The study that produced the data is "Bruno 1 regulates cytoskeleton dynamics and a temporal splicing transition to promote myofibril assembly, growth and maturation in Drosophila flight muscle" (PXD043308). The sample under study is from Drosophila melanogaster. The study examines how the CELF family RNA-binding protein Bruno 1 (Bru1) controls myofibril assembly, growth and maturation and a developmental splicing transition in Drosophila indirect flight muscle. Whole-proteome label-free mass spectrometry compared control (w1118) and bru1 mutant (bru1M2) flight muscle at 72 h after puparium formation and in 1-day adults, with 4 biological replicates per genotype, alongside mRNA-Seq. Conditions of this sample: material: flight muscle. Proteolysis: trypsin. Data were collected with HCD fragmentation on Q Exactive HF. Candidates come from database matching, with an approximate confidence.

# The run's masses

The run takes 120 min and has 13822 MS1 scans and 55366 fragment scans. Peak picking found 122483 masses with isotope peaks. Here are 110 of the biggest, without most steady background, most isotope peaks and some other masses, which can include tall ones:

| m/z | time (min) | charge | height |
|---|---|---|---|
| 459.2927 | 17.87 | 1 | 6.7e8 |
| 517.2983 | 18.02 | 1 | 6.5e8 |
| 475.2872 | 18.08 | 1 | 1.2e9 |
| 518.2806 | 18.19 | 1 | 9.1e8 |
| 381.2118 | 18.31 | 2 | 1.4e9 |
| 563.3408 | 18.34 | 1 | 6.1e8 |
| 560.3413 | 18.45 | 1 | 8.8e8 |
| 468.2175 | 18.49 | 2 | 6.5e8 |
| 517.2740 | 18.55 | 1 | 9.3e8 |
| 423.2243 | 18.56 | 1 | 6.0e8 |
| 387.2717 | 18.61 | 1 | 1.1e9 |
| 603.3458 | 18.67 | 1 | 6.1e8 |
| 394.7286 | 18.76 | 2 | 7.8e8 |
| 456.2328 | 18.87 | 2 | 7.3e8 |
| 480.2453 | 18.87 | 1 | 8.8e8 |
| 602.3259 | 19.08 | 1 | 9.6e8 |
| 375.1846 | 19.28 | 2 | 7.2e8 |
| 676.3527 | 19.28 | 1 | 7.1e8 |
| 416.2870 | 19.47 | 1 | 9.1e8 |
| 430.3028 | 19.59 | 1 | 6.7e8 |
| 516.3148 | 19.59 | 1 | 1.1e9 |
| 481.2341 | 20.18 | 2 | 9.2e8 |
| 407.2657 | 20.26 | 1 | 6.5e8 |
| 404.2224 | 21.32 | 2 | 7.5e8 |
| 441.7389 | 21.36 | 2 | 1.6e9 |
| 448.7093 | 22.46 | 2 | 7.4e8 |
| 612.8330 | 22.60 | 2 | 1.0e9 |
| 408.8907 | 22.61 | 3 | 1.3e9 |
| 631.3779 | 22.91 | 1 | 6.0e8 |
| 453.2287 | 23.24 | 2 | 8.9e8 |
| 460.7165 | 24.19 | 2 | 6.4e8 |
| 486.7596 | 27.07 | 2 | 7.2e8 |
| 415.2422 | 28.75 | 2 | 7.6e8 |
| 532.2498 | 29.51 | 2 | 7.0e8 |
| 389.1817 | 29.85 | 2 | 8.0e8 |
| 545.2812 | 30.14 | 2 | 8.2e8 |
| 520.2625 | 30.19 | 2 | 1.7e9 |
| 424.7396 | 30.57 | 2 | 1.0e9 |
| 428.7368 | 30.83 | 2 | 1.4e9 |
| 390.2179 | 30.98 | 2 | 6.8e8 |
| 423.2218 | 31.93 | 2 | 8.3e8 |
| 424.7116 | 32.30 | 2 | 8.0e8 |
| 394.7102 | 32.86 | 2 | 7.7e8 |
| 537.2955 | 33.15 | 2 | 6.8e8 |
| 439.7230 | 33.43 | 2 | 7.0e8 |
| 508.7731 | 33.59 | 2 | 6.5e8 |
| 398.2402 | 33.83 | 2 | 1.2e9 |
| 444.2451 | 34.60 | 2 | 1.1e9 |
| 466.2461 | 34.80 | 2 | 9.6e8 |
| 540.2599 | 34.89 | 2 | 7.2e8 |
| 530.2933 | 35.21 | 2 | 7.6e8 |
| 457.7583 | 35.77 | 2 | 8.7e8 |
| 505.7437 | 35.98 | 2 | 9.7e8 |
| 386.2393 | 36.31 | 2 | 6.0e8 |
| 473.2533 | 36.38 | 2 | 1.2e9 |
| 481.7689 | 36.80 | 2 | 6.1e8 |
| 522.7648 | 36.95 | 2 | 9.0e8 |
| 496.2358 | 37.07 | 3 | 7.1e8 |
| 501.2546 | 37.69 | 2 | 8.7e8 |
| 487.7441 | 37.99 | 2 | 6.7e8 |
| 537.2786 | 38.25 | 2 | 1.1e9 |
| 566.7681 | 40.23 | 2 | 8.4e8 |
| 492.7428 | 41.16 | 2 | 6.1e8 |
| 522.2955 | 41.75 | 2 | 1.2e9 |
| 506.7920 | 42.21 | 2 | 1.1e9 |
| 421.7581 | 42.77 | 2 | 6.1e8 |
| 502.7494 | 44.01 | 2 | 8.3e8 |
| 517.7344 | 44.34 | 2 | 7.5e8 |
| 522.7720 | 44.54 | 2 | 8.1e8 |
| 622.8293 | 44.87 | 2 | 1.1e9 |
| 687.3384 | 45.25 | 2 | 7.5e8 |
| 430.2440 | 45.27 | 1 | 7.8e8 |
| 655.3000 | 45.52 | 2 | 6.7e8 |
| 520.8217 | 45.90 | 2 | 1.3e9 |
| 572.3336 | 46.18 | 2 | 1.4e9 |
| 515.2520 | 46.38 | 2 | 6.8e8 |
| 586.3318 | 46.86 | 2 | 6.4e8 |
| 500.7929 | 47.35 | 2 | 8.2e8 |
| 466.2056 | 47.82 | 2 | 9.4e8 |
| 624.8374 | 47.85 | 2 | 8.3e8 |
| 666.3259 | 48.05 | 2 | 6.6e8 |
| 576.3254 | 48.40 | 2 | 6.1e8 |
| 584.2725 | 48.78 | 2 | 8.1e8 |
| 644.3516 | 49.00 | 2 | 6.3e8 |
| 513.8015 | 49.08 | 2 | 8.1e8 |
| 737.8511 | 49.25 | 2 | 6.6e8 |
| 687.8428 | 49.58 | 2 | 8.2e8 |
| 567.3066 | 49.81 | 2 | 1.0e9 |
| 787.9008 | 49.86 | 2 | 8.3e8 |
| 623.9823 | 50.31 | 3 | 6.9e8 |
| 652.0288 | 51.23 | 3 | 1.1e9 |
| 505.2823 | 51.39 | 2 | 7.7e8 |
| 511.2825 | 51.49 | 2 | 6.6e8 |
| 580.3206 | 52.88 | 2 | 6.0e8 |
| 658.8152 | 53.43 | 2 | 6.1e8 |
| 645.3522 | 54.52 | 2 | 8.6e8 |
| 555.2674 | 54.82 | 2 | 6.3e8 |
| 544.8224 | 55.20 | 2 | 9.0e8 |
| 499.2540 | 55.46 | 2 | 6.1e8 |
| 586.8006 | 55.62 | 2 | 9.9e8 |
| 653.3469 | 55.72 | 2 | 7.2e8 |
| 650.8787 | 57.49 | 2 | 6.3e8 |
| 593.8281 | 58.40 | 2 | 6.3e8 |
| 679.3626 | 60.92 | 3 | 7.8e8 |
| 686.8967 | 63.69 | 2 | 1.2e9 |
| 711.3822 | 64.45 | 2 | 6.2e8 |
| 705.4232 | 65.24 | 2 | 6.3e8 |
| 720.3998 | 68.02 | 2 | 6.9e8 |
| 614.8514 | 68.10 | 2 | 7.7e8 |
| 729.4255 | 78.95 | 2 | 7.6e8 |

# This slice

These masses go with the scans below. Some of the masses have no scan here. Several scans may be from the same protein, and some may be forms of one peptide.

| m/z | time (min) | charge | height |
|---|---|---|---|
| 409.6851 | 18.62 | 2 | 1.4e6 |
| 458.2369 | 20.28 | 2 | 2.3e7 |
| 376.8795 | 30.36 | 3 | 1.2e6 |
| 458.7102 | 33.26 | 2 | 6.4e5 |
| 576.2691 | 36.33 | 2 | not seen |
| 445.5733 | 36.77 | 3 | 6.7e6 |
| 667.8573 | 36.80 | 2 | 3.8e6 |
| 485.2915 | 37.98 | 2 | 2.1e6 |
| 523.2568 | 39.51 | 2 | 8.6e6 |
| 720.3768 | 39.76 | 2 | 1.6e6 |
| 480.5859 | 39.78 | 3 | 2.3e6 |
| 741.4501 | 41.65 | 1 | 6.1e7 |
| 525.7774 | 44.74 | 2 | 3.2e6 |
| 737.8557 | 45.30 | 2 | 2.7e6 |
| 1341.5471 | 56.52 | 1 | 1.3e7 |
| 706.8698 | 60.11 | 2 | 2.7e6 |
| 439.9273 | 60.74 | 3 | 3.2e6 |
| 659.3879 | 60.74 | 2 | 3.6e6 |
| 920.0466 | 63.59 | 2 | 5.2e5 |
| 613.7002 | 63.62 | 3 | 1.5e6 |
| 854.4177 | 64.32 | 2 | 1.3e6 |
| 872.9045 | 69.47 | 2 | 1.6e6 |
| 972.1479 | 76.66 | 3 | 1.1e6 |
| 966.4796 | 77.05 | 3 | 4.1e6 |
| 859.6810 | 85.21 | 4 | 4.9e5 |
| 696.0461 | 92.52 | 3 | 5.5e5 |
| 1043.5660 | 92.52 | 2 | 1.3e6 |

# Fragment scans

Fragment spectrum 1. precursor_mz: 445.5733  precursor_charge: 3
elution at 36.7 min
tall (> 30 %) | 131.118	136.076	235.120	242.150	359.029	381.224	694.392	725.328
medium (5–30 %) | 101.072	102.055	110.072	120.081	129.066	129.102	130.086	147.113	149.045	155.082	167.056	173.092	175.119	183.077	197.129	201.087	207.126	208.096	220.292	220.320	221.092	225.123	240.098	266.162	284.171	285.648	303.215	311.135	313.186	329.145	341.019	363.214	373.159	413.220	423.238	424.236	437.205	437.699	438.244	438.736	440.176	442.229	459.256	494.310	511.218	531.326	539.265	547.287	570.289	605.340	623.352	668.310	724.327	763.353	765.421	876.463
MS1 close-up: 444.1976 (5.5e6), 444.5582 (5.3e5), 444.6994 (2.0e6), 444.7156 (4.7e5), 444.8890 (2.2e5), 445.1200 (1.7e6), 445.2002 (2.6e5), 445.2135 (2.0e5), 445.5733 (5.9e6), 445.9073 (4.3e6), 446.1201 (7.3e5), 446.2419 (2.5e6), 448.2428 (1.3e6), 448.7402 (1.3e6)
Peaks accounted for:
imm. Q 101.072
imm. E 102.055
imm. H 110.072
y1-18 129.102
y1-17 130.086
y1 147.113
b2-17 225.123
b2 242.150
y2-18 266.162
y2 284.171
internal QAE-18 311.135
b3 313.186
internal QAE 329.145
y3-18 363.214
y3 381.224
y8-18^2+ 438.244
y8-17^2+ 438.736
b4 442.229
y4 494.310
y10^2+ 547.287
b5 570.289
y5-18 605.340
y5 623.352
y6 694.392
y7 765.421
y8-17 876.463
Best hit: LQAEQAAELPHK
How sure: firm

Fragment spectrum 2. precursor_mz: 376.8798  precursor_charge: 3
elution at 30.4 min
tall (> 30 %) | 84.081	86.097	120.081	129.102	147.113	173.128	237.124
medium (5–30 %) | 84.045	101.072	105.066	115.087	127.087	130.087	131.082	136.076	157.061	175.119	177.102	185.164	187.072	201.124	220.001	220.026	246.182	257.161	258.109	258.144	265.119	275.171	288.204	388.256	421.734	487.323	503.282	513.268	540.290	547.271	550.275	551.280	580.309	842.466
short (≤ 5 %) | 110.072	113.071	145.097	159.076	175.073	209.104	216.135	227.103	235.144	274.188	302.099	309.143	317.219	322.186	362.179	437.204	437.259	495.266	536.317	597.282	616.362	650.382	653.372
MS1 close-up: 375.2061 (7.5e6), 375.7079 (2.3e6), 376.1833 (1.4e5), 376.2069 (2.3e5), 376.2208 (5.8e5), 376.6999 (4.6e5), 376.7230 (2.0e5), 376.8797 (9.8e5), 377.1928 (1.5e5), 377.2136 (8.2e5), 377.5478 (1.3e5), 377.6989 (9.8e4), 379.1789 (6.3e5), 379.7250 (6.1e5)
Peaks accounted for:
imm. E-18 84.045
imm. K-17 84.081
imm. L/I 86.097
y1-18 129.102
y1-17 130.087
a2 131.082
y1 147.113
b2 159.076
y2 246.182
internal DAA 258.109
y3 317.219
y4 388.256
y8^2+ 421.734
y5 503.282
b5 513.268
y6 616.362
y8 842.466
Best hit: ASKPEIDAAVK
How sure: firm

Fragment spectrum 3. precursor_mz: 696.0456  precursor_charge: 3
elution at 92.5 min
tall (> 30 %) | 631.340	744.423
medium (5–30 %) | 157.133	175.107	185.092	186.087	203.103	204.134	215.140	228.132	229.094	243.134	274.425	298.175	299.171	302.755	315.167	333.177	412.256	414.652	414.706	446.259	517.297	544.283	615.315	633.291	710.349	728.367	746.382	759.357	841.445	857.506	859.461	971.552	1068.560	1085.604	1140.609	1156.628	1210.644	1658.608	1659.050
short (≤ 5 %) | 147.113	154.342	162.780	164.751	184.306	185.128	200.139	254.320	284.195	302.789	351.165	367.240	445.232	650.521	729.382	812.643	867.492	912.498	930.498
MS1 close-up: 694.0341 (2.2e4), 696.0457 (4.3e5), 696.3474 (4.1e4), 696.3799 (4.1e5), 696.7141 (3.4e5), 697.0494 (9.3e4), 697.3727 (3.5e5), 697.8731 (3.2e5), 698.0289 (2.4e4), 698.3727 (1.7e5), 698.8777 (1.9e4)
Peaks accounted for:
y1 147.113
internal LA-28 157.133
a2 175.107
b2-18 185.092
internal LA 185.128
internal AN 186.087
internal NI-28 200.139
b2 203.103
y2 204.134
internal TI 215.140
internal NI 228.132
internal NN 229.094
internal IE 243.134
internal GLL 284.195
b3-18 298.175
internal LNA 299.171
y3-18 315.167
y3 333.177
internal ILNA 412.256
b4 445.232
y4 446.259
y5 517.297
y6 631.340
b6 633.291
b7-18 728.367
y7 744.423
b7 746.382
b8-18 841.445
y8 857.506
b8 859.461
b9 930.498
y9 971.552
y10-17 1068.560
y10 1085.604
y11 1156.628
y12-17 1210.644
Best hit: TTIEMGLLAANNILNAIEGK
How sure: firm

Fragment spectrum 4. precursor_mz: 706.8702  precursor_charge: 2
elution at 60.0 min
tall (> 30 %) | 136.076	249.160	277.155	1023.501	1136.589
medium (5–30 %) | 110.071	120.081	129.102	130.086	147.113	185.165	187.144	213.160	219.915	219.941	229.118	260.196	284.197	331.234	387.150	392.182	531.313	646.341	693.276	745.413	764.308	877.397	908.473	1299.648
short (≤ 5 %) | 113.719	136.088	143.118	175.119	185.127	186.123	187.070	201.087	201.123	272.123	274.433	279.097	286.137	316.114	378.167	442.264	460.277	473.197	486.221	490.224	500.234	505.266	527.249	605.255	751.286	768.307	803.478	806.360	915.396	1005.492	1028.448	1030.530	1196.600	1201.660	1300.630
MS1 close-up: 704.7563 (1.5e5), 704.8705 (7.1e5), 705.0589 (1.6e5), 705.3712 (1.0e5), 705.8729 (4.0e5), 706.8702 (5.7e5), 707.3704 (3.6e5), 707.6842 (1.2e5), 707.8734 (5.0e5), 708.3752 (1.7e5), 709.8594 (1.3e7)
Peaks accounted for:
y1-18 129.102
y1-17 130.086
imm. Y 136.076
y1 147.113
internal AL 185.127
internal DA 187.070
internal AE 201.087
internal ID-28 201.123
internal ID 229.118
a2 249.160
y2 260.196
internal AEA 272.123
b2 277.155
internal DY 279.097
internal VDA 286.137
internal DAE 316.114
y3 331.234
internal DYV 378.167
internal DAEA 387.150
internal YID 392.182
y4-18 442.264
y4 460.277
b4 505.266
y5 531.313
y6 646.341
y7 745.413
y8 908.473
y9-18 1005.492
y9 1023.501
y10 1136.589
y11 1299.648
Best hit: IYIDYVDAEALK
How sure: firm

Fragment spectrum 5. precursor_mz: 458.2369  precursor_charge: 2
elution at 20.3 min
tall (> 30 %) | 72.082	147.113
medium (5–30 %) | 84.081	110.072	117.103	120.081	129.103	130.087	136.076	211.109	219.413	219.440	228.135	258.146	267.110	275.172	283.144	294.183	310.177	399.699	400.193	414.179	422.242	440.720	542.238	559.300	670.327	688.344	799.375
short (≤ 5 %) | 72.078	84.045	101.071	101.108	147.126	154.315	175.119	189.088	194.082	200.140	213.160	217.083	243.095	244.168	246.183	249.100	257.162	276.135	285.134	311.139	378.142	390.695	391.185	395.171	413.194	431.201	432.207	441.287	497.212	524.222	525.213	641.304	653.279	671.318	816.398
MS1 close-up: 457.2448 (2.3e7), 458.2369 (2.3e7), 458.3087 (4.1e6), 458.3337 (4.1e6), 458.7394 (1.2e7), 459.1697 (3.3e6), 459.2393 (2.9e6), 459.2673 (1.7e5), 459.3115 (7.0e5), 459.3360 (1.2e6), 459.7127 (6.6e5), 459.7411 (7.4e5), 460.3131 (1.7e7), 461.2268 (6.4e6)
Peaks accounted for:
imm. V 72.082
imm. E-18 84.045
imm. K-17 84.081
imm. Q 101.071
imm. K 101.108
imm. H 110.072
imm. F 120.081
y1-18 129.103
y1-17 130.087
y1 147.113
a2 200.140
b2-17 211.109
b2 228.135
internal EH-18 249.100
y2-18 257.162
y2-17 258.146
internal EH 267.110
y2 275.172
internal FQ 276.135
internal HF 285.134
internal QEH 395.171
y6-18^2+ 399.699
y6-17^2+ 400.193
internal HFQ 413.194
internal EHF 414.179
y3 422.242
internal QEHF 542.238
y4 559.300
b5 641.304
y5-18 670.327
y5-17 671.318
y5 688.344
y6-17 799.375
y6 816.398
Best hit: VQEHFQK
How sure: firm

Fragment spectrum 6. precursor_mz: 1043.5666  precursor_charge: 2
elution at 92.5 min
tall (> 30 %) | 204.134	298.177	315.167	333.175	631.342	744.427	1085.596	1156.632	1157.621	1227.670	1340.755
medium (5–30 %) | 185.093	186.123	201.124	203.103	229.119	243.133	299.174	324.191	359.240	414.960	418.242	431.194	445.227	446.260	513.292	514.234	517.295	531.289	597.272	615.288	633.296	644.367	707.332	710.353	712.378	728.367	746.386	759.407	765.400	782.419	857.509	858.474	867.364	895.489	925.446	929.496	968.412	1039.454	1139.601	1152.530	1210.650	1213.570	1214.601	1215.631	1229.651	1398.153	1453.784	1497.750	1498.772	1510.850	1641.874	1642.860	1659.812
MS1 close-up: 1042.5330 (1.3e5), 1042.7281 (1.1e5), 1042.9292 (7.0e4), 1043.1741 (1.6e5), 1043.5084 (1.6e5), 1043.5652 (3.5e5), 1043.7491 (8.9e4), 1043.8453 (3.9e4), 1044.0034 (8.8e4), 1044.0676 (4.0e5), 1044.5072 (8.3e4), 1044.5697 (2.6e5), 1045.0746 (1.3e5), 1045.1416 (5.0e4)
Same neutral mass as scan 3, at another charge and at about the same time. The peaks in common include that scan's y3, y4, y5, y6, y7, y8, y10 and y11.
Peaks accounted for:
b2-18 185.093
y2-18 186.123
b2 203.103
y2 204.134
internal IE 243.133
b3-18 298.177
internal LNA 299.174
y3-18 315.167
y3 333.175
internal IEMG 431.194
b4 445.227
y4 446.260
y5 517.295
b6-18 615.288
y6 631.342
b6 633.296
b7-18 728.367
y7 744.427
y8 857.509
y10 1085.596
y11-17 1139.601
y11 1156.632
y12-17 1210.650
y12 1227.670
y13 1340.755
y15 1510.850
Best hit: TTIEMGLLAANNILNAIEGK
How sure: firm

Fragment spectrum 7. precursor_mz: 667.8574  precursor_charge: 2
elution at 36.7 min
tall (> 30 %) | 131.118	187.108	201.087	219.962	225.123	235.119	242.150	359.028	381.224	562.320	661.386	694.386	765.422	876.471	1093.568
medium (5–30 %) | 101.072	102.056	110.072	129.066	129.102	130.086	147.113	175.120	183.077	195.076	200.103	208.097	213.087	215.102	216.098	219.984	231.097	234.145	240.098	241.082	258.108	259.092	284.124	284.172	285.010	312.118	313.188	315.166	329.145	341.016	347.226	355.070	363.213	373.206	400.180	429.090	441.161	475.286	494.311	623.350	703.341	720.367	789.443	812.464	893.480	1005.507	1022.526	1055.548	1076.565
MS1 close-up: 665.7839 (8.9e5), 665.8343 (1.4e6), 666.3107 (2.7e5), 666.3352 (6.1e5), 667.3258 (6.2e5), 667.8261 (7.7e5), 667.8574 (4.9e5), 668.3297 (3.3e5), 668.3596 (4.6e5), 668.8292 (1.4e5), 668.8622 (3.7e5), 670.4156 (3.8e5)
The same neutral mass as scan 1, at another charge and at about the same time. Shared peaks include scan 1's b3, y1, y2, y3, y4, y5, y6 and y7.
Peaks accounted for:
imm. Q 101.072
imm. E 102.056
imm. H 110.072
y1-18 129.102
y1-17 130.086
y1 147.113
internal AE-18 183.077
internal QA 200.103
internal AE 201.087
b2-17 225.123
internal PH 235.119
internal EQ-18 240.098
b2 242.150
internal EQ 258.108
y2 284.172
b3 313.188
internal QAE 329.145
y3-18 363.213
y3 381.224
internal AEQA 400.180
y4 494.311
y5 623.350
y6 694.386
y7 765.422
y8 893.480
y9-17 1005.507
y9 1022.526
y10 1093.568
Best hit: LQAEQAAELPHK
How sure: firm

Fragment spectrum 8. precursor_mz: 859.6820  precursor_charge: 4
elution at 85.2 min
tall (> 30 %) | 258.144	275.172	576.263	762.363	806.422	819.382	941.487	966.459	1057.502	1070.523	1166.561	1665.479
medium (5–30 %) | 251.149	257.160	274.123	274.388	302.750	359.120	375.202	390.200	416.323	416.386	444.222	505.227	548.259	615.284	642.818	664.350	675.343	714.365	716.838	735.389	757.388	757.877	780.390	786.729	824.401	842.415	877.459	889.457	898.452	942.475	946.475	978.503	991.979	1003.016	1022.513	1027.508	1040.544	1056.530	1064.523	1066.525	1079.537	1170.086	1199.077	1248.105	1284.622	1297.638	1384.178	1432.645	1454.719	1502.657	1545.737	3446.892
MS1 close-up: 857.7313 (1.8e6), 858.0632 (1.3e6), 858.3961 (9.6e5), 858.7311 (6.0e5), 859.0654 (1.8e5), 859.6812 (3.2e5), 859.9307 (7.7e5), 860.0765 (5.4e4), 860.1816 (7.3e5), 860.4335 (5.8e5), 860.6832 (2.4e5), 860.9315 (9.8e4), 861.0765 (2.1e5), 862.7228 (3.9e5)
Peaks accounted for:
internal HL 251.149
y2-18 257.160
y2-17 258.144
y2 275.172
internal DDQ 359.120
b3 375.202
y3 390.200
y4 505.227
y5 576.263
b12^2+ 642.818
y6 675.343
b19^3+ 714.365
y13^2+ 716.838
b20^3+ 757.388
y7 762.363
y8 819.382
b8-18 824.401
b8 842.415
y16-18^2+ 889.457
y16^2+ 898.452
b9 941.487
y9 966.459
b10 1040.544
y10 1079.537
y11 1166.561
b21-18^2+ 1170.086
y22^2+ 1248.105
b12 1284.622
y23^2+ 1297.638
y13 1432.645
b14 1454.719
y14 1545.737
Best hit: NIFTGHTAVVEDVAWHLLHESLFGSVADDQK
How sure: firm

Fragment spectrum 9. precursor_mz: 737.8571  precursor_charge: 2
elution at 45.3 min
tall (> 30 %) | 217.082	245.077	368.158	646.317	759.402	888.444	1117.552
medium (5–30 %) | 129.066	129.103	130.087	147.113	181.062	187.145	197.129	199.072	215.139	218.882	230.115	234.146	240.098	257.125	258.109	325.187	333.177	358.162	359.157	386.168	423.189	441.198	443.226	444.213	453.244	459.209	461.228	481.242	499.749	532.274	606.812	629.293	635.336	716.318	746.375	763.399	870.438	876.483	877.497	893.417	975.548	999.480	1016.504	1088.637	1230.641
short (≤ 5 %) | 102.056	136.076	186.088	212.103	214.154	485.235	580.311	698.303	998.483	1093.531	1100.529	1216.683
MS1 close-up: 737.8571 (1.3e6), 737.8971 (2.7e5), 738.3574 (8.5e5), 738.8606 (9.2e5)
Peaks accounted for:
imm. E 102.056
y1-18 129.103
y1-17 130.087
y1 147.113
internal NA 186.088
internal LT-28 187.145
internal LT-18 197.129
internal TQ-18 212.103
internal LT 215.139
a2 217.082
internal TQ 230.115
internal QE-18 240.098
b2 245.077
internal AQG 257.125
internal QE 258.109
y3 333.177
b3 358.162
internal TQE 359.157
internal AQGE 386.168
b4-18 441.198
y4-18 443.226
y4-17 444.213
b4 459.209
internal QEIN 485.235
y9-18^2+ 499.749
y5 532.274
y11-18^2+ 606.812
y6-17 629.293
y6 646.317
b6-18 698.303
b6 716.318
y7 759.402
y8-18 870.438
y8 888.444
y9-17 999.480
y9 1016.504
y10-17 1100.529
y10 1117.552
y11 1230.641
Best hit: DELTQEINAQGEK
How sure: firm

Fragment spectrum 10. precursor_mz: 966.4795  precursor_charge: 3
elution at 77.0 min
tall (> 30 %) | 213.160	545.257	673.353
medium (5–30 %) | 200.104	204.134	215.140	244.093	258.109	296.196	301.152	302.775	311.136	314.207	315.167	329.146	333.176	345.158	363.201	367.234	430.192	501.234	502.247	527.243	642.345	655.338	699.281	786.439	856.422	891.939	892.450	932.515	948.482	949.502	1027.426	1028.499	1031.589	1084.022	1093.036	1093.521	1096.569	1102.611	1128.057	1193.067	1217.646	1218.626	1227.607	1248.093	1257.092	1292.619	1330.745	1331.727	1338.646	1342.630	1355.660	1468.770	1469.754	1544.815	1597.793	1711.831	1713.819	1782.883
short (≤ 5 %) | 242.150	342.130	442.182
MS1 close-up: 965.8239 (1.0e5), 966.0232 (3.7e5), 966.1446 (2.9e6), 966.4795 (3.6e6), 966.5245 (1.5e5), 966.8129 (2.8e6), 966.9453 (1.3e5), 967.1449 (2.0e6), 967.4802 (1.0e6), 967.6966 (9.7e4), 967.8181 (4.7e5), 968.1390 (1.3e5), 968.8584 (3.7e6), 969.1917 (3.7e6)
Peaks accounted for:
internal AQ 200.104
y2 204.134
b2 213.160
internal LT 215.140
internal LQ 242.150
internal NE 244.093
internal QE 258.109
b3-18 296.196
internal TAQ 301.152
internal AQE-18 311.136
b3 314.207
y3-18 315.167
internal AQE 329.146
y3 333.176
internal PDE 342.130
internal C(+57.02)LA 345.158
b4-18 367.234
y4-18 430.192
internal MFY 442.182
y5-18 527.243
y5 545.257
b6 642.345
y6-18 655.338
y6 673.353
y7 786.439
y14^2+ 856.422
y15^2+ 891.939
y16^2+ 948.482
y8 949.502
y17^2+ 1028.499
y18-17^2+ 1084.022
y9 1096.569
y19^2+ 1128.057
y10 1227.607
y21-17^2+ 1248.093
y11-17 1338.646
y23^2+ 1342.630
y11 1355.660
y13 1597.793
y14 1711.831
y15 1782.883
Best hit: VLTAQEAQC(+57.02)LANELQMFYLKPDEGK selected as M+1
How sure: good
Close rivals: VLTAQEAQ(+0.98)C(+57.02)LANELQMFYLKPDEGK (speculative)
The extra dalton could be deamidation or an isotope peak.

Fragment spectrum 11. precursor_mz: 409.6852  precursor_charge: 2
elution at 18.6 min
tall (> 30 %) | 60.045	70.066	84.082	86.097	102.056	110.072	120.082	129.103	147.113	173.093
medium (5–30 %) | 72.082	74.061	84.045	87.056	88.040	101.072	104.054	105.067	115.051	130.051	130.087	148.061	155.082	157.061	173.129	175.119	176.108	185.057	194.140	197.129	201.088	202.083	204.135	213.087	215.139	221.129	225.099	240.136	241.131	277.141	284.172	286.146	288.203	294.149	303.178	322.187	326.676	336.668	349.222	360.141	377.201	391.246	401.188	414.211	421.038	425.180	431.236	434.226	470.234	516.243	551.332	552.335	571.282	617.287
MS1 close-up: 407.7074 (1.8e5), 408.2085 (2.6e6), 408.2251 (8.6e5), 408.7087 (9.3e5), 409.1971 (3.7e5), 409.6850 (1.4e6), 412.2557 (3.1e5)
Peaks accounted for:
a1 60.045
imm. P 70.066
imm. T 74.061
imm. E-18 84.045
imm. N 87.056
imm. D 88.040
imm. E 102.056
y1-18 130.051
y1 148.061
b2-17 185.057
b2 202.083
y3 360.141
y4 516.243
y5 617.287
Best hit: SNTRPDE
How sure: firm

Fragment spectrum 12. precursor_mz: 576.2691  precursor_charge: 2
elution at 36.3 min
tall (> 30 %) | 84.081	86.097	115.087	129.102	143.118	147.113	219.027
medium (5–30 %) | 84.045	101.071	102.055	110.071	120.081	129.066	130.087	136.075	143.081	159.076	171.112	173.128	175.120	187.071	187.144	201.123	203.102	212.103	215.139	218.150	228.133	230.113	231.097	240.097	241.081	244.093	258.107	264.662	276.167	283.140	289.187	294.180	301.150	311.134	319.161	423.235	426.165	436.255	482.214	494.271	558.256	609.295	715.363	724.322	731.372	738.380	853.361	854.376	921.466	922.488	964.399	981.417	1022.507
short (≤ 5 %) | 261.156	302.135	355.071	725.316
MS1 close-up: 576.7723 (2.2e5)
Peaks accounted for:
imm. E-18 84.045
imm. Q 101.071
imm. E 102.055
imm. F 120.081
a2 143.118
b2 171.112
y1 175.120
y2 276.167
y3 423.235
y8-18^2+ 482.214
y4 494.271
y5 609.295
y6 724.322
y7 853.361
y8-17 964.399
y8 981.417
Best hit: AVQEDDAFTR
How sure: firm

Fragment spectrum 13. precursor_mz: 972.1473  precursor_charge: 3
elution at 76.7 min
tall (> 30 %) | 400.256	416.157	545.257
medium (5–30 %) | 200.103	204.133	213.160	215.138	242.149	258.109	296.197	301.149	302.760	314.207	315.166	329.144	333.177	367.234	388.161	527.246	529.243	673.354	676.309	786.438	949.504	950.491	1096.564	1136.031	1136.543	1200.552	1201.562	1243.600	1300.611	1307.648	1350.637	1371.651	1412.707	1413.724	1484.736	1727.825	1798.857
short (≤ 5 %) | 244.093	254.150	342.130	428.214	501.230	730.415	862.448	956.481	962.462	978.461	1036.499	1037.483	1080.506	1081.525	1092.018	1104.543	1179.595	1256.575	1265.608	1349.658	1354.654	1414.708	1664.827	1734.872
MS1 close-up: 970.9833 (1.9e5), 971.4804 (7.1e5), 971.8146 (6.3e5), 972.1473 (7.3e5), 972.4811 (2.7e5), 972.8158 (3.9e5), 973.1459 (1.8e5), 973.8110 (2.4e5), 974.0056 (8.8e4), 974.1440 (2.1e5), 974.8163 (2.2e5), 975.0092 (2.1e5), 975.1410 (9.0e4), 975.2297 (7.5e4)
Peaks accounted for:
internal AQ 200.103
y2 204.133
b2 213.160
internal LT 215.138
internal LQ 242.149
internal NE 244.093
internal QE 258.109
b3-18 296.197
internal TAQ 301.149
b3 314.207
y3-18 315.166
internal AQE 329.144
y3 333.177
internal PDE 342.130
b4-18 367.234
internal LANE 428.214
y5-18 527.246
y5 545.257
y6 673.354
y7 786.438
y8 949.504
y16^2+ 956.481
y17^2+ 1036.499
y18-17^2+ 1092.018
y9 1096.564
y19^2+ 1136.031
y10-64 1179.595
y20^2+ 1200.552
y10 1243.600
y23^2+ 1350.637
y11-17 1354.654
y11 1371.651
y12 1484.736
y14 1727.825
y15-64 1734.872
y15 1798.857
Best hit: VLTAQEAQC(+57.02)LANELQM(+15.99)FYLKPDEGK selected as M+2
How sure: firm

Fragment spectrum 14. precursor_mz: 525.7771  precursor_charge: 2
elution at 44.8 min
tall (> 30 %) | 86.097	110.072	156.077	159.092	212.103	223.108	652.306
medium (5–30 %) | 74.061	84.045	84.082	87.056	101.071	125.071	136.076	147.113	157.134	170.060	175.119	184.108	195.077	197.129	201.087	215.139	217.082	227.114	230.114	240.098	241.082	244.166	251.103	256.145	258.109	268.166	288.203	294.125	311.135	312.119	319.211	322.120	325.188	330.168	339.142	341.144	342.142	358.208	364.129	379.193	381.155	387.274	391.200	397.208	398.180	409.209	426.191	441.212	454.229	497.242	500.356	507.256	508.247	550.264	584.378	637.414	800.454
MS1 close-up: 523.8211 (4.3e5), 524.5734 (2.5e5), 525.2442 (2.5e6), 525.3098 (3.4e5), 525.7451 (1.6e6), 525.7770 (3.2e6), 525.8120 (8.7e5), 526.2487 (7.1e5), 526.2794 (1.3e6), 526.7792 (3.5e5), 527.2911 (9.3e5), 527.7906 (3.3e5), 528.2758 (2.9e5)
Peaks accounted for:
imm. E-18 84.045
imm. K-17 84.082
imm. L/I 86.097
imm. N 87.056
imm. Y 136.076
y1 147.113
a2 223.108
y2 244.166
b2 251.103
internal LNP 325.188
internal SEL 330.168
y3 358.208
y5 584.378
y7 800.454
Best hit: SYSELLNPK
How sure: firm

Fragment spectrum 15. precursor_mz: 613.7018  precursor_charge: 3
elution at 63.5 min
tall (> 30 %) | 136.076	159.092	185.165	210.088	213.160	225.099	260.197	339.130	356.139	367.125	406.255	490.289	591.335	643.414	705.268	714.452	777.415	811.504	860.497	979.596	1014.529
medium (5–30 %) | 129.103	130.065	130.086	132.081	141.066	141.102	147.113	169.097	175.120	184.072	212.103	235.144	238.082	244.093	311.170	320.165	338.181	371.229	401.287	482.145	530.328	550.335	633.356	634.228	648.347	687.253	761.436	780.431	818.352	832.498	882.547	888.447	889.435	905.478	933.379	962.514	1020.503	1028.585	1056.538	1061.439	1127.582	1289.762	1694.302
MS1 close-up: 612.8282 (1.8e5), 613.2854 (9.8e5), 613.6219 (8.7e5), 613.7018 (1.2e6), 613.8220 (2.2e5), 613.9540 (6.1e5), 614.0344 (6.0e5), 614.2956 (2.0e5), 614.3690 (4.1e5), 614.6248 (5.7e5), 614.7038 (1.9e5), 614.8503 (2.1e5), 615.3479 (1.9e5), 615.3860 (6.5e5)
Peaks accounted for:
y1 175.120
a2 185.165
b2 213.160
internal PNV 311.170
internal ISH 338.181
y3 401.287
y7^2+ 406.255
y4 530.328
b5 550.335
y5 643.414
y6 714.452
b7 761.436
y7 811.504
b8 860.497
y8 882.547
y9 979.596
b10 1028.585
y12 1289.762
Best hit: VLISHPNVPAPALELLR
How sure: firm
Probable co-eluting peptide: SHMYDALDQWTTELK (3+), giving y1 147.113, b2 225.099, y2 260.197, b3 356.139, y4 490.289, y5 591.335, b5 634.228, b6 705.268, y6 777.415, b7 818.352, y7 905.478, b8 933.379, y8 1020.503, b9 1061.439

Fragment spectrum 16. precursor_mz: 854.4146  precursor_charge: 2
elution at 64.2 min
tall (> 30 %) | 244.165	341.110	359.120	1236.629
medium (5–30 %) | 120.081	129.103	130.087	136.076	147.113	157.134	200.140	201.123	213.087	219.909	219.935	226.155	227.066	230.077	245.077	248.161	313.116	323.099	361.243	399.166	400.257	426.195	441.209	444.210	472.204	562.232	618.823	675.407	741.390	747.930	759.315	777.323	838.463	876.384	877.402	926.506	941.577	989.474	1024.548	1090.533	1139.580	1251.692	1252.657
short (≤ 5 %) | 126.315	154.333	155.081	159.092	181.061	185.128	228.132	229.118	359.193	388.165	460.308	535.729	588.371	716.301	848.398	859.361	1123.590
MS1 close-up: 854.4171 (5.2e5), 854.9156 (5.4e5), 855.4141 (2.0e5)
Peaks accounted for:
y1-18 129.103
y1-17 130.087
imm. Y 136.076
y1 147.113
imm. W 159.092
internal NL-28 200.140
internal PD 213.087
b2-18 227.066
internal NL 228.132
internal DN 230.077
b2 245.077
y2 248.161
b3-18 341.110
b3 359.120
y3 361.243
internal PDW 399.166
a4 444.210
y4 460.308
b4 472.204
internal PDWY 562.232
y5 588.371
y10^2+ 618.823
y6 675.407
internal PDWYSQ 777.323
y7 838.463
y8 1024.548
y9 1139.580
y10 1236.629
Best hit: EDNLPDWYSQVITK
How sure: firm

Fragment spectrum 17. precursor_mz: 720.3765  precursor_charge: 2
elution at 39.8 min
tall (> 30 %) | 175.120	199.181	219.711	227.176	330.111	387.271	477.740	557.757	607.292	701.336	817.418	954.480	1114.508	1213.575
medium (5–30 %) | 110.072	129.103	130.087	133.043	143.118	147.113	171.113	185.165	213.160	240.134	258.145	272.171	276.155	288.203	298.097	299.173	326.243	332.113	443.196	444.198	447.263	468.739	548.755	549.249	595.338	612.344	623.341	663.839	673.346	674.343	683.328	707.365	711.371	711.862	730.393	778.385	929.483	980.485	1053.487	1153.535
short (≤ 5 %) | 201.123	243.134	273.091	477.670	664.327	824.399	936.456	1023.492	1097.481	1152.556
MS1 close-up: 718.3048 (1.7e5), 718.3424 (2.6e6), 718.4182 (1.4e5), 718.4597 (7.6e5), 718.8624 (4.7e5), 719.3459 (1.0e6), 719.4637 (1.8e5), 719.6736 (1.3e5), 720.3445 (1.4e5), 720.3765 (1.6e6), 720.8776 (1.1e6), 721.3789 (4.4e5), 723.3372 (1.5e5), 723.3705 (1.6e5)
Peaks accounted for:
imm. H 110.072
imm. C(cam) 133.043
y1 175.120
internal LV-28 185.165
a2 199.181
internal LV 213.160
b2 227.176
y2 288.203
internal C(+57.02)H 298.097
b3 326.243
y3 387.271
y8-18^2+ 468.739
y8^2+ 477.740
y9-18^2+ 548.755
y9-17^2+ 549.249
y9^2+ 557.757
a5 595.338
y10^2+ 607.292
b5 623.341
y11^2+ 663.839
p-18^2+ 711.371
p-17^2+ 711.862
y6 730.393
y7 817.418
b7 824.399
y8-18 936.456
y8 954.480
b9 1053.487
y9-17 1097.481
y9 1114.508
b10 1152.556
y10 1213.575
Best hit: LLVC(+57.02)HSNNDVLR
How sure: firm

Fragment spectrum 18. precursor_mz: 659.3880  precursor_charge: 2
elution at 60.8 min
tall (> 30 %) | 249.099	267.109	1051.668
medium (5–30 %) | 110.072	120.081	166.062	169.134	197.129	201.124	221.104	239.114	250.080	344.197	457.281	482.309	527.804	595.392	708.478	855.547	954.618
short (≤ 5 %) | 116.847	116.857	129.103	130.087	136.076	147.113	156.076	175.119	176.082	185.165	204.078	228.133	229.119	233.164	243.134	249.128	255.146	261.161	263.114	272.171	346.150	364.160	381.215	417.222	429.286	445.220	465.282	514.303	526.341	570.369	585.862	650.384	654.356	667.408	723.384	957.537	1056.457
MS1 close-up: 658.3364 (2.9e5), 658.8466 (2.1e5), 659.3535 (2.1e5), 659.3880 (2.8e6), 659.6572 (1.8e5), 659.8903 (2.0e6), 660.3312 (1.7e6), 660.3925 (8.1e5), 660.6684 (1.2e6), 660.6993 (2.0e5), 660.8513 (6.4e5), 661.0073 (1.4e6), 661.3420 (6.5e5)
Peaks accounted for:
imm. H 110.072
imm. F 120.081
internal PV-28 169.134
y1 175.119
internal PV 197.129
internal FL-28 233.164
a2 239.114
b2-18 249.099
y2-17 255.146
internal FL 261.161
b2 267.109
y2 272.171
internal PVF 344.197
b3-18 346.150
b3 364.160
b4-18 445.220
internal PVFL 457.281
y4-17 465.282
y4 482.309
y9^2+ 526.341
internal PVFLL 570.369
y5 595.392
p-18^2+ 650.384
y6 708.478
b6 723.384
y7 855.547
y8 954.618
y9 1051.668
Best hit: EHPVFLLPLPR
How sure: firm

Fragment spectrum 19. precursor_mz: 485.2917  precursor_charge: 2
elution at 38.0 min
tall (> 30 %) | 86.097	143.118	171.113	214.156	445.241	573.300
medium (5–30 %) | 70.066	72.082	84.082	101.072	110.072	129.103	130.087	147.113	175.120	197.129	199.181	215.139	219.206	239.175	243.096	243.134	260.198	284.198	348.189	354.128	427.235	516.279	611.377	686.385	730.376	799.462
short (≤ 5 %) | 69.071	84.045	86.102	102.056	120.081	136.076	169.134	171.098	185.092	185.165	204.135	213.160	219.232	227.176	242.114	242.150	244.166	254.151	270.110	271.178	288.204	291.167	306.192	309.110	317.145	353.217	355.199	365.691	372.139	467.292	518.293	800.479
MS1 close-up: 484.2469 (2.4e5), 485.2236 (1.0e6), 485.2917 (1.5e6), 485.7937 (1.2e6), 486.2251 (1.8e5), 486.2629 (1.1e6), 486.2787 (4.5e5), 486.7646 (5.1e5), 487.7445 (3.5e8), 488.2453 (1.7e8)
Peaks accounted for:
imm. P 70.066
imm. V 72.082
imm. K-17 84.082
imm. L/I 86.097
y1-18 129.103
y1-17 130.087
a2 143.118
y1 147.113
b2 171.113
internal VI-28 185.165
internal II-28 199.181
y2 204.135
internal VI 213.160
internal II 227.176
internal PGS 242.114
internal IGA 242.150
b3 284.198
y3 291.167
y4 348.189
y5-18 427.235
y5 445.241
y6 516.279
y7 573.300
y8 686.385
y9 799.462
Best hit: AVIIGAPGSGK
How sure: firm

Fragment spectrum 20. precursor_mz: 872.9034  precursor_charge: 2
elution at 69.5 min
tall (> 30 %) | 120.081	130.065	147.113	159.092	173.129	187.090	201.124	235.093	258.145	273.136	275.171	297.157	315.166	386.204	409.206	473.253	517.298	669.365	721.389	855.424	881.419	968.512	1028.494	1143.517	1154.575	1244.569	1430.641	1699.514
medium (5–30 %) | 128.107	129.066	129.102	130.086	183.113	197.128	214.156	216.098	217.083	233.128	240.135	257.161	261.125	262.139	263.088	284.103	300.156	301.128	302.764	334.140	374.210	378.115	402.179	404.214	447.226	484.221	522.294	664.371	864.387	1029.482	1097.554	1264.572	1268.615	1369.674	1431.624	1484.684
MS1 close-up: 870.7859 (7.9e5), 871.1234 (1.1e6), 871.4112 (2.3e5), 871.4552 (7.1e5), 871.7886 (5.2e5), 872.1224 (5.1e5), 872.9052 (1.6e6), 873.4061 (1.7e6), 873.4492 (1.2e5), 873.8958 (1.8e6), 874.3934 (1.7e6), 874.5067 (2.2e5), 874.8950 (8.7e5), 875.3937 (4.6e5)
Peaks accounted for:
imm. F 120.081
y1-18 129.102
y1-17 130.086
y1 147.113
imm. W 159.092
a2 173.129
b2-18 183.113
b2 201.124
internal TN 216.098
internal TD 217.083
y2-18 257.161
y2-17 258.145
internal NW-28 273.136
y2 275.171
b3-18 297.157
internal NW 301.128
b3 315.166
y3-18 386.204
internal TNW 402.179
y3 404.214
internal GFLE 447.226
b4-17 484.221
y4 517.298
y5 664.371
y6 721.389
b7 864.387
y7 881.419
y8 1028.494
y9 1143.517
y10 1244.569
y11 1430.641
Best hit: VTNWTDFC(+57.02)GFLEQK
How sure: firm
Probable co-eluting peptide: MMDTNGELGEFLFDK (2+), giving y2 262.139, b2 263.088, b3 378.115, y3 409.206, y4 522.294, y5 669.365, y7 855.424, y8 968.512, y9 1097.554, y10 1154.575, y11 1268.615, y13 1484.684

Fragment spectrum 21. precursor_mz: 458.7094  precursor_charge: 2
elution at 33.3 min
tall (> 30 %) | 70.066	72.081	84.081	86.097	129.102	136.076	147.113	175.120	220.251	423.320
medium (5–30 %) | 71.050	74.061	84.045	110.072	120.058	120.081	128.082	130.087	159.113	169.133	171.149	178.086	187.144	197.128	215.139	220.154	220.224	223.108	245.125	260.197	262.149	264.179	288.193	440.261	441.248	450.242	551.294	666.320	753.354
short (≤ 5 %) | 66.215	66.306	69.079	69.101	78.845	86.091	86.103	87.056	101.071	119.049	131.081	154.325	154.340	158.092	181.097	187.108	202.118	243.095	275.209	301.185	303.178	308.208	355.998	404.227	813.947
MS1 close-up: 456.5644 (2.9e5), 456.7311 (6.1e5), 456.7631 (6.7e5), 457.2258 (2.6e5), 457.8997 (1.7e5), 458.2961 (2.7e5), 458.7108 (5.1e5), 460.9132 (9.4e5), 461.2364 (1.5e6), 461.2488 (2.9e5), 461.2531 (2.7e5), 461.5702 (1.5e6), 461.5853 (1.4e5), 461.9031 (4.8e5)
Peaks accounted for:
imm. T 74.061
imm. F 120.081
imm. Y 136.076
y1-17 158.092
y1 175.120
a2 223.108
y3 303.178
y4 404.227
y5 551.294
y6 666.320
y7 753.354
Best hit: YSDFTGAR
How sure: good

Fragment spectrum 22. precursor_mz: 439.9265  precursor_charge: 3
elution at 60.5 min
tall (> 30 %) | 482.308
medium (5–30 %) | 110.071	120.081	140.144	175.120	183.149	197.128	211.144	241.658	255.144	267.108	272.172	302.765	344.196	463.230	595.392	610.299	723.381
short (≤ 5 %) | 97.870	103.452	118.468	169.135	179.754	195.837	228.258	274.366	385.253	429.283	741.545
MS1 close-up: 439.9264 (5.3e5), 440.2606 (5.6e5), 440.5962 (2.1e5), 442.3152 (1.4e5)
The same neutral mass as scan 18, at another charge and at about the same time. Recurring here: scan 18's b2, b6, y1, y2, y4 and y5.
Peaks accounted for:
imm. H 110.071
imm. F 120.081
internal PV-28 169.135
y1 175.120
internal LP-28 183.149
internal PV 197.128
internal LP 211.144
y4^2+ 241.658
y2-17 255.144
b2 267.108
y2 272.172
internal PVF 344.196
y3 385.253
b4 463.230
y4 482.308
y5 595.392
b5 610.299
b6 723.381
Best hit: EHPVFLLPLPR
How sure: firm

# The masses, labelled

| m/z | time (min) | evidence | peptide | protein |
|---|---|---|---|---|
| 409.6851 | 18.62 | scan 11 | SNTRPDE | Uncharacterized protein, isoform C (A0A0B4KEI1) |
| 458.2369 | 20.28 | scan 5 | VQEHFQK | COX7A |
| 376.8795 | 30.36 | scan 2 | ASKPEIDAAVK | GluProRS |
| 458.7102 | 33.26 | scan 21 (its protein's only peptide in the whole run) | YSDFTGAR | SPH66 (rests on one peptide) |
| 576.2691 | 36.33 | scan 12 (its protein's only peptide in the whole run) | AVQEDDAFTR | Orp8 (rests on one peptide) |
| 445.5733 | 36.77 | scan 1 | LQAEQAAELPHK | anon2A5 |
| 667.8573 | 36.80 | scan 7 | LQAEQAAELPHK | anon2A5 |
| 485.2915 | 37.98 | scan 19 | AVIIGAPGSGK | Ak3 |
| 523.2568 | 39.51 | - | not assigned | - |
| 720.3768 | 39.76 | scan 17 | LLVC(+57.02)HSNNDVLR | GluProRS |
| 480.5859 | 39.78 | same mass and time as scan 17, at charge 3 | LLVC(+57.02)HSNNDVLR | GluProRS |
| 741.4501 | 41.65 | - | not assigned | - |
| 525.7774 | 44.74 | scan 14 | SYSELLNPK | anon2A5 |
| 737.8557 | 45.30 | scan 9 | DELTQEINAQGEK | GluProRS |
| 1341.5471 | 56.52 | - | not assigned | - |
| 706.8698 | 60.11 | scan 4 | IYIDYVDAEALK | GluProRS |
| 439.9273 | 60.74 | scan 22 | EHPVFLLPLPR | anon2A5 |
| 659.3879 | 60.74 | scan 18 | EHPVFLLPLPR | anon2A5 |
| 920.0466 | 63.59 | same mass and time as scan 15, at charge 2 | VLISHPNVPAPALELLR | Glyoxylate reductase/hydroxypyruvate reductase (Q9VII9) |
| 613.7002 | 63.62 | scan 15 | VLISHPNVPAPALELLR | Glyoxylate reductase/hydroxypyruvate reductase (Q9VII9) |
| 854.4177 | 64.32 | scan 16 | EDNLPDWYSQVITK | GluProRS |
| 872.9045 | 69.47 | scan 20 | VTNWTDFC(+57.02)GFLEQK | GluProRS |
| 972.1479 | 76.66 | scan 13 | VLTAQEAQC(+57.02)LANELQM(+15.99)FYLKPDEGK selected as M+2 | anon2A5 |
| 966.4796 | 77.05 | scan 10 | VLTAQEAQC(+57.02)LANELQMFYLKPDEGK selected as M+1 | anon2A5 |
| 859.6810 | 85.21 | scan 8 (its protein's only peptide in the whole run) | NIFTGHTAVVEDVAWHLLHESLFGSVADDQK | Caf1-55 (rests on one peptide) |
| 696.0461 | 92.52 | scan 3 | TTIEMGLLAANNILNAIEGK | Glyoxylate reductase/hydroxypyruvate reductase (Q9VII9) |
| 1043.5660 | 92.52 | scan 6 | TTIEMGLLAANNILNAIEGK | Glyoxylate reductase/hydroxypyruvate reductase (Q9VII9) |

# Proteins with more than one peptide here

- Scans 1, 7, 10, 13, 14, 18 and 22: 4 peptides of RE28913p (anon2A5, Q9VES8). These scans cover residues 83-91, 94-105, 156-166 and 225-249 of its 278 residues.
- Scans 2, 4, 9, 16, 17 and 20: 6 peptides of Bifunctional glutamate/proline--tRNA ligase (GluProRS, P28668). These scans cover residues 47-58, 556-567, 839-849, 1120-1132, 1222-1235 and 1627-1640 of its 1714 residues.
- Scans 3, 6 and 15: 2 peptides of Glyoxylate reductase/hydroxypyruvate reductase (CCG31673, Q9VII9). These scans cover residues 10-26 and 300-319 of its 326 residues.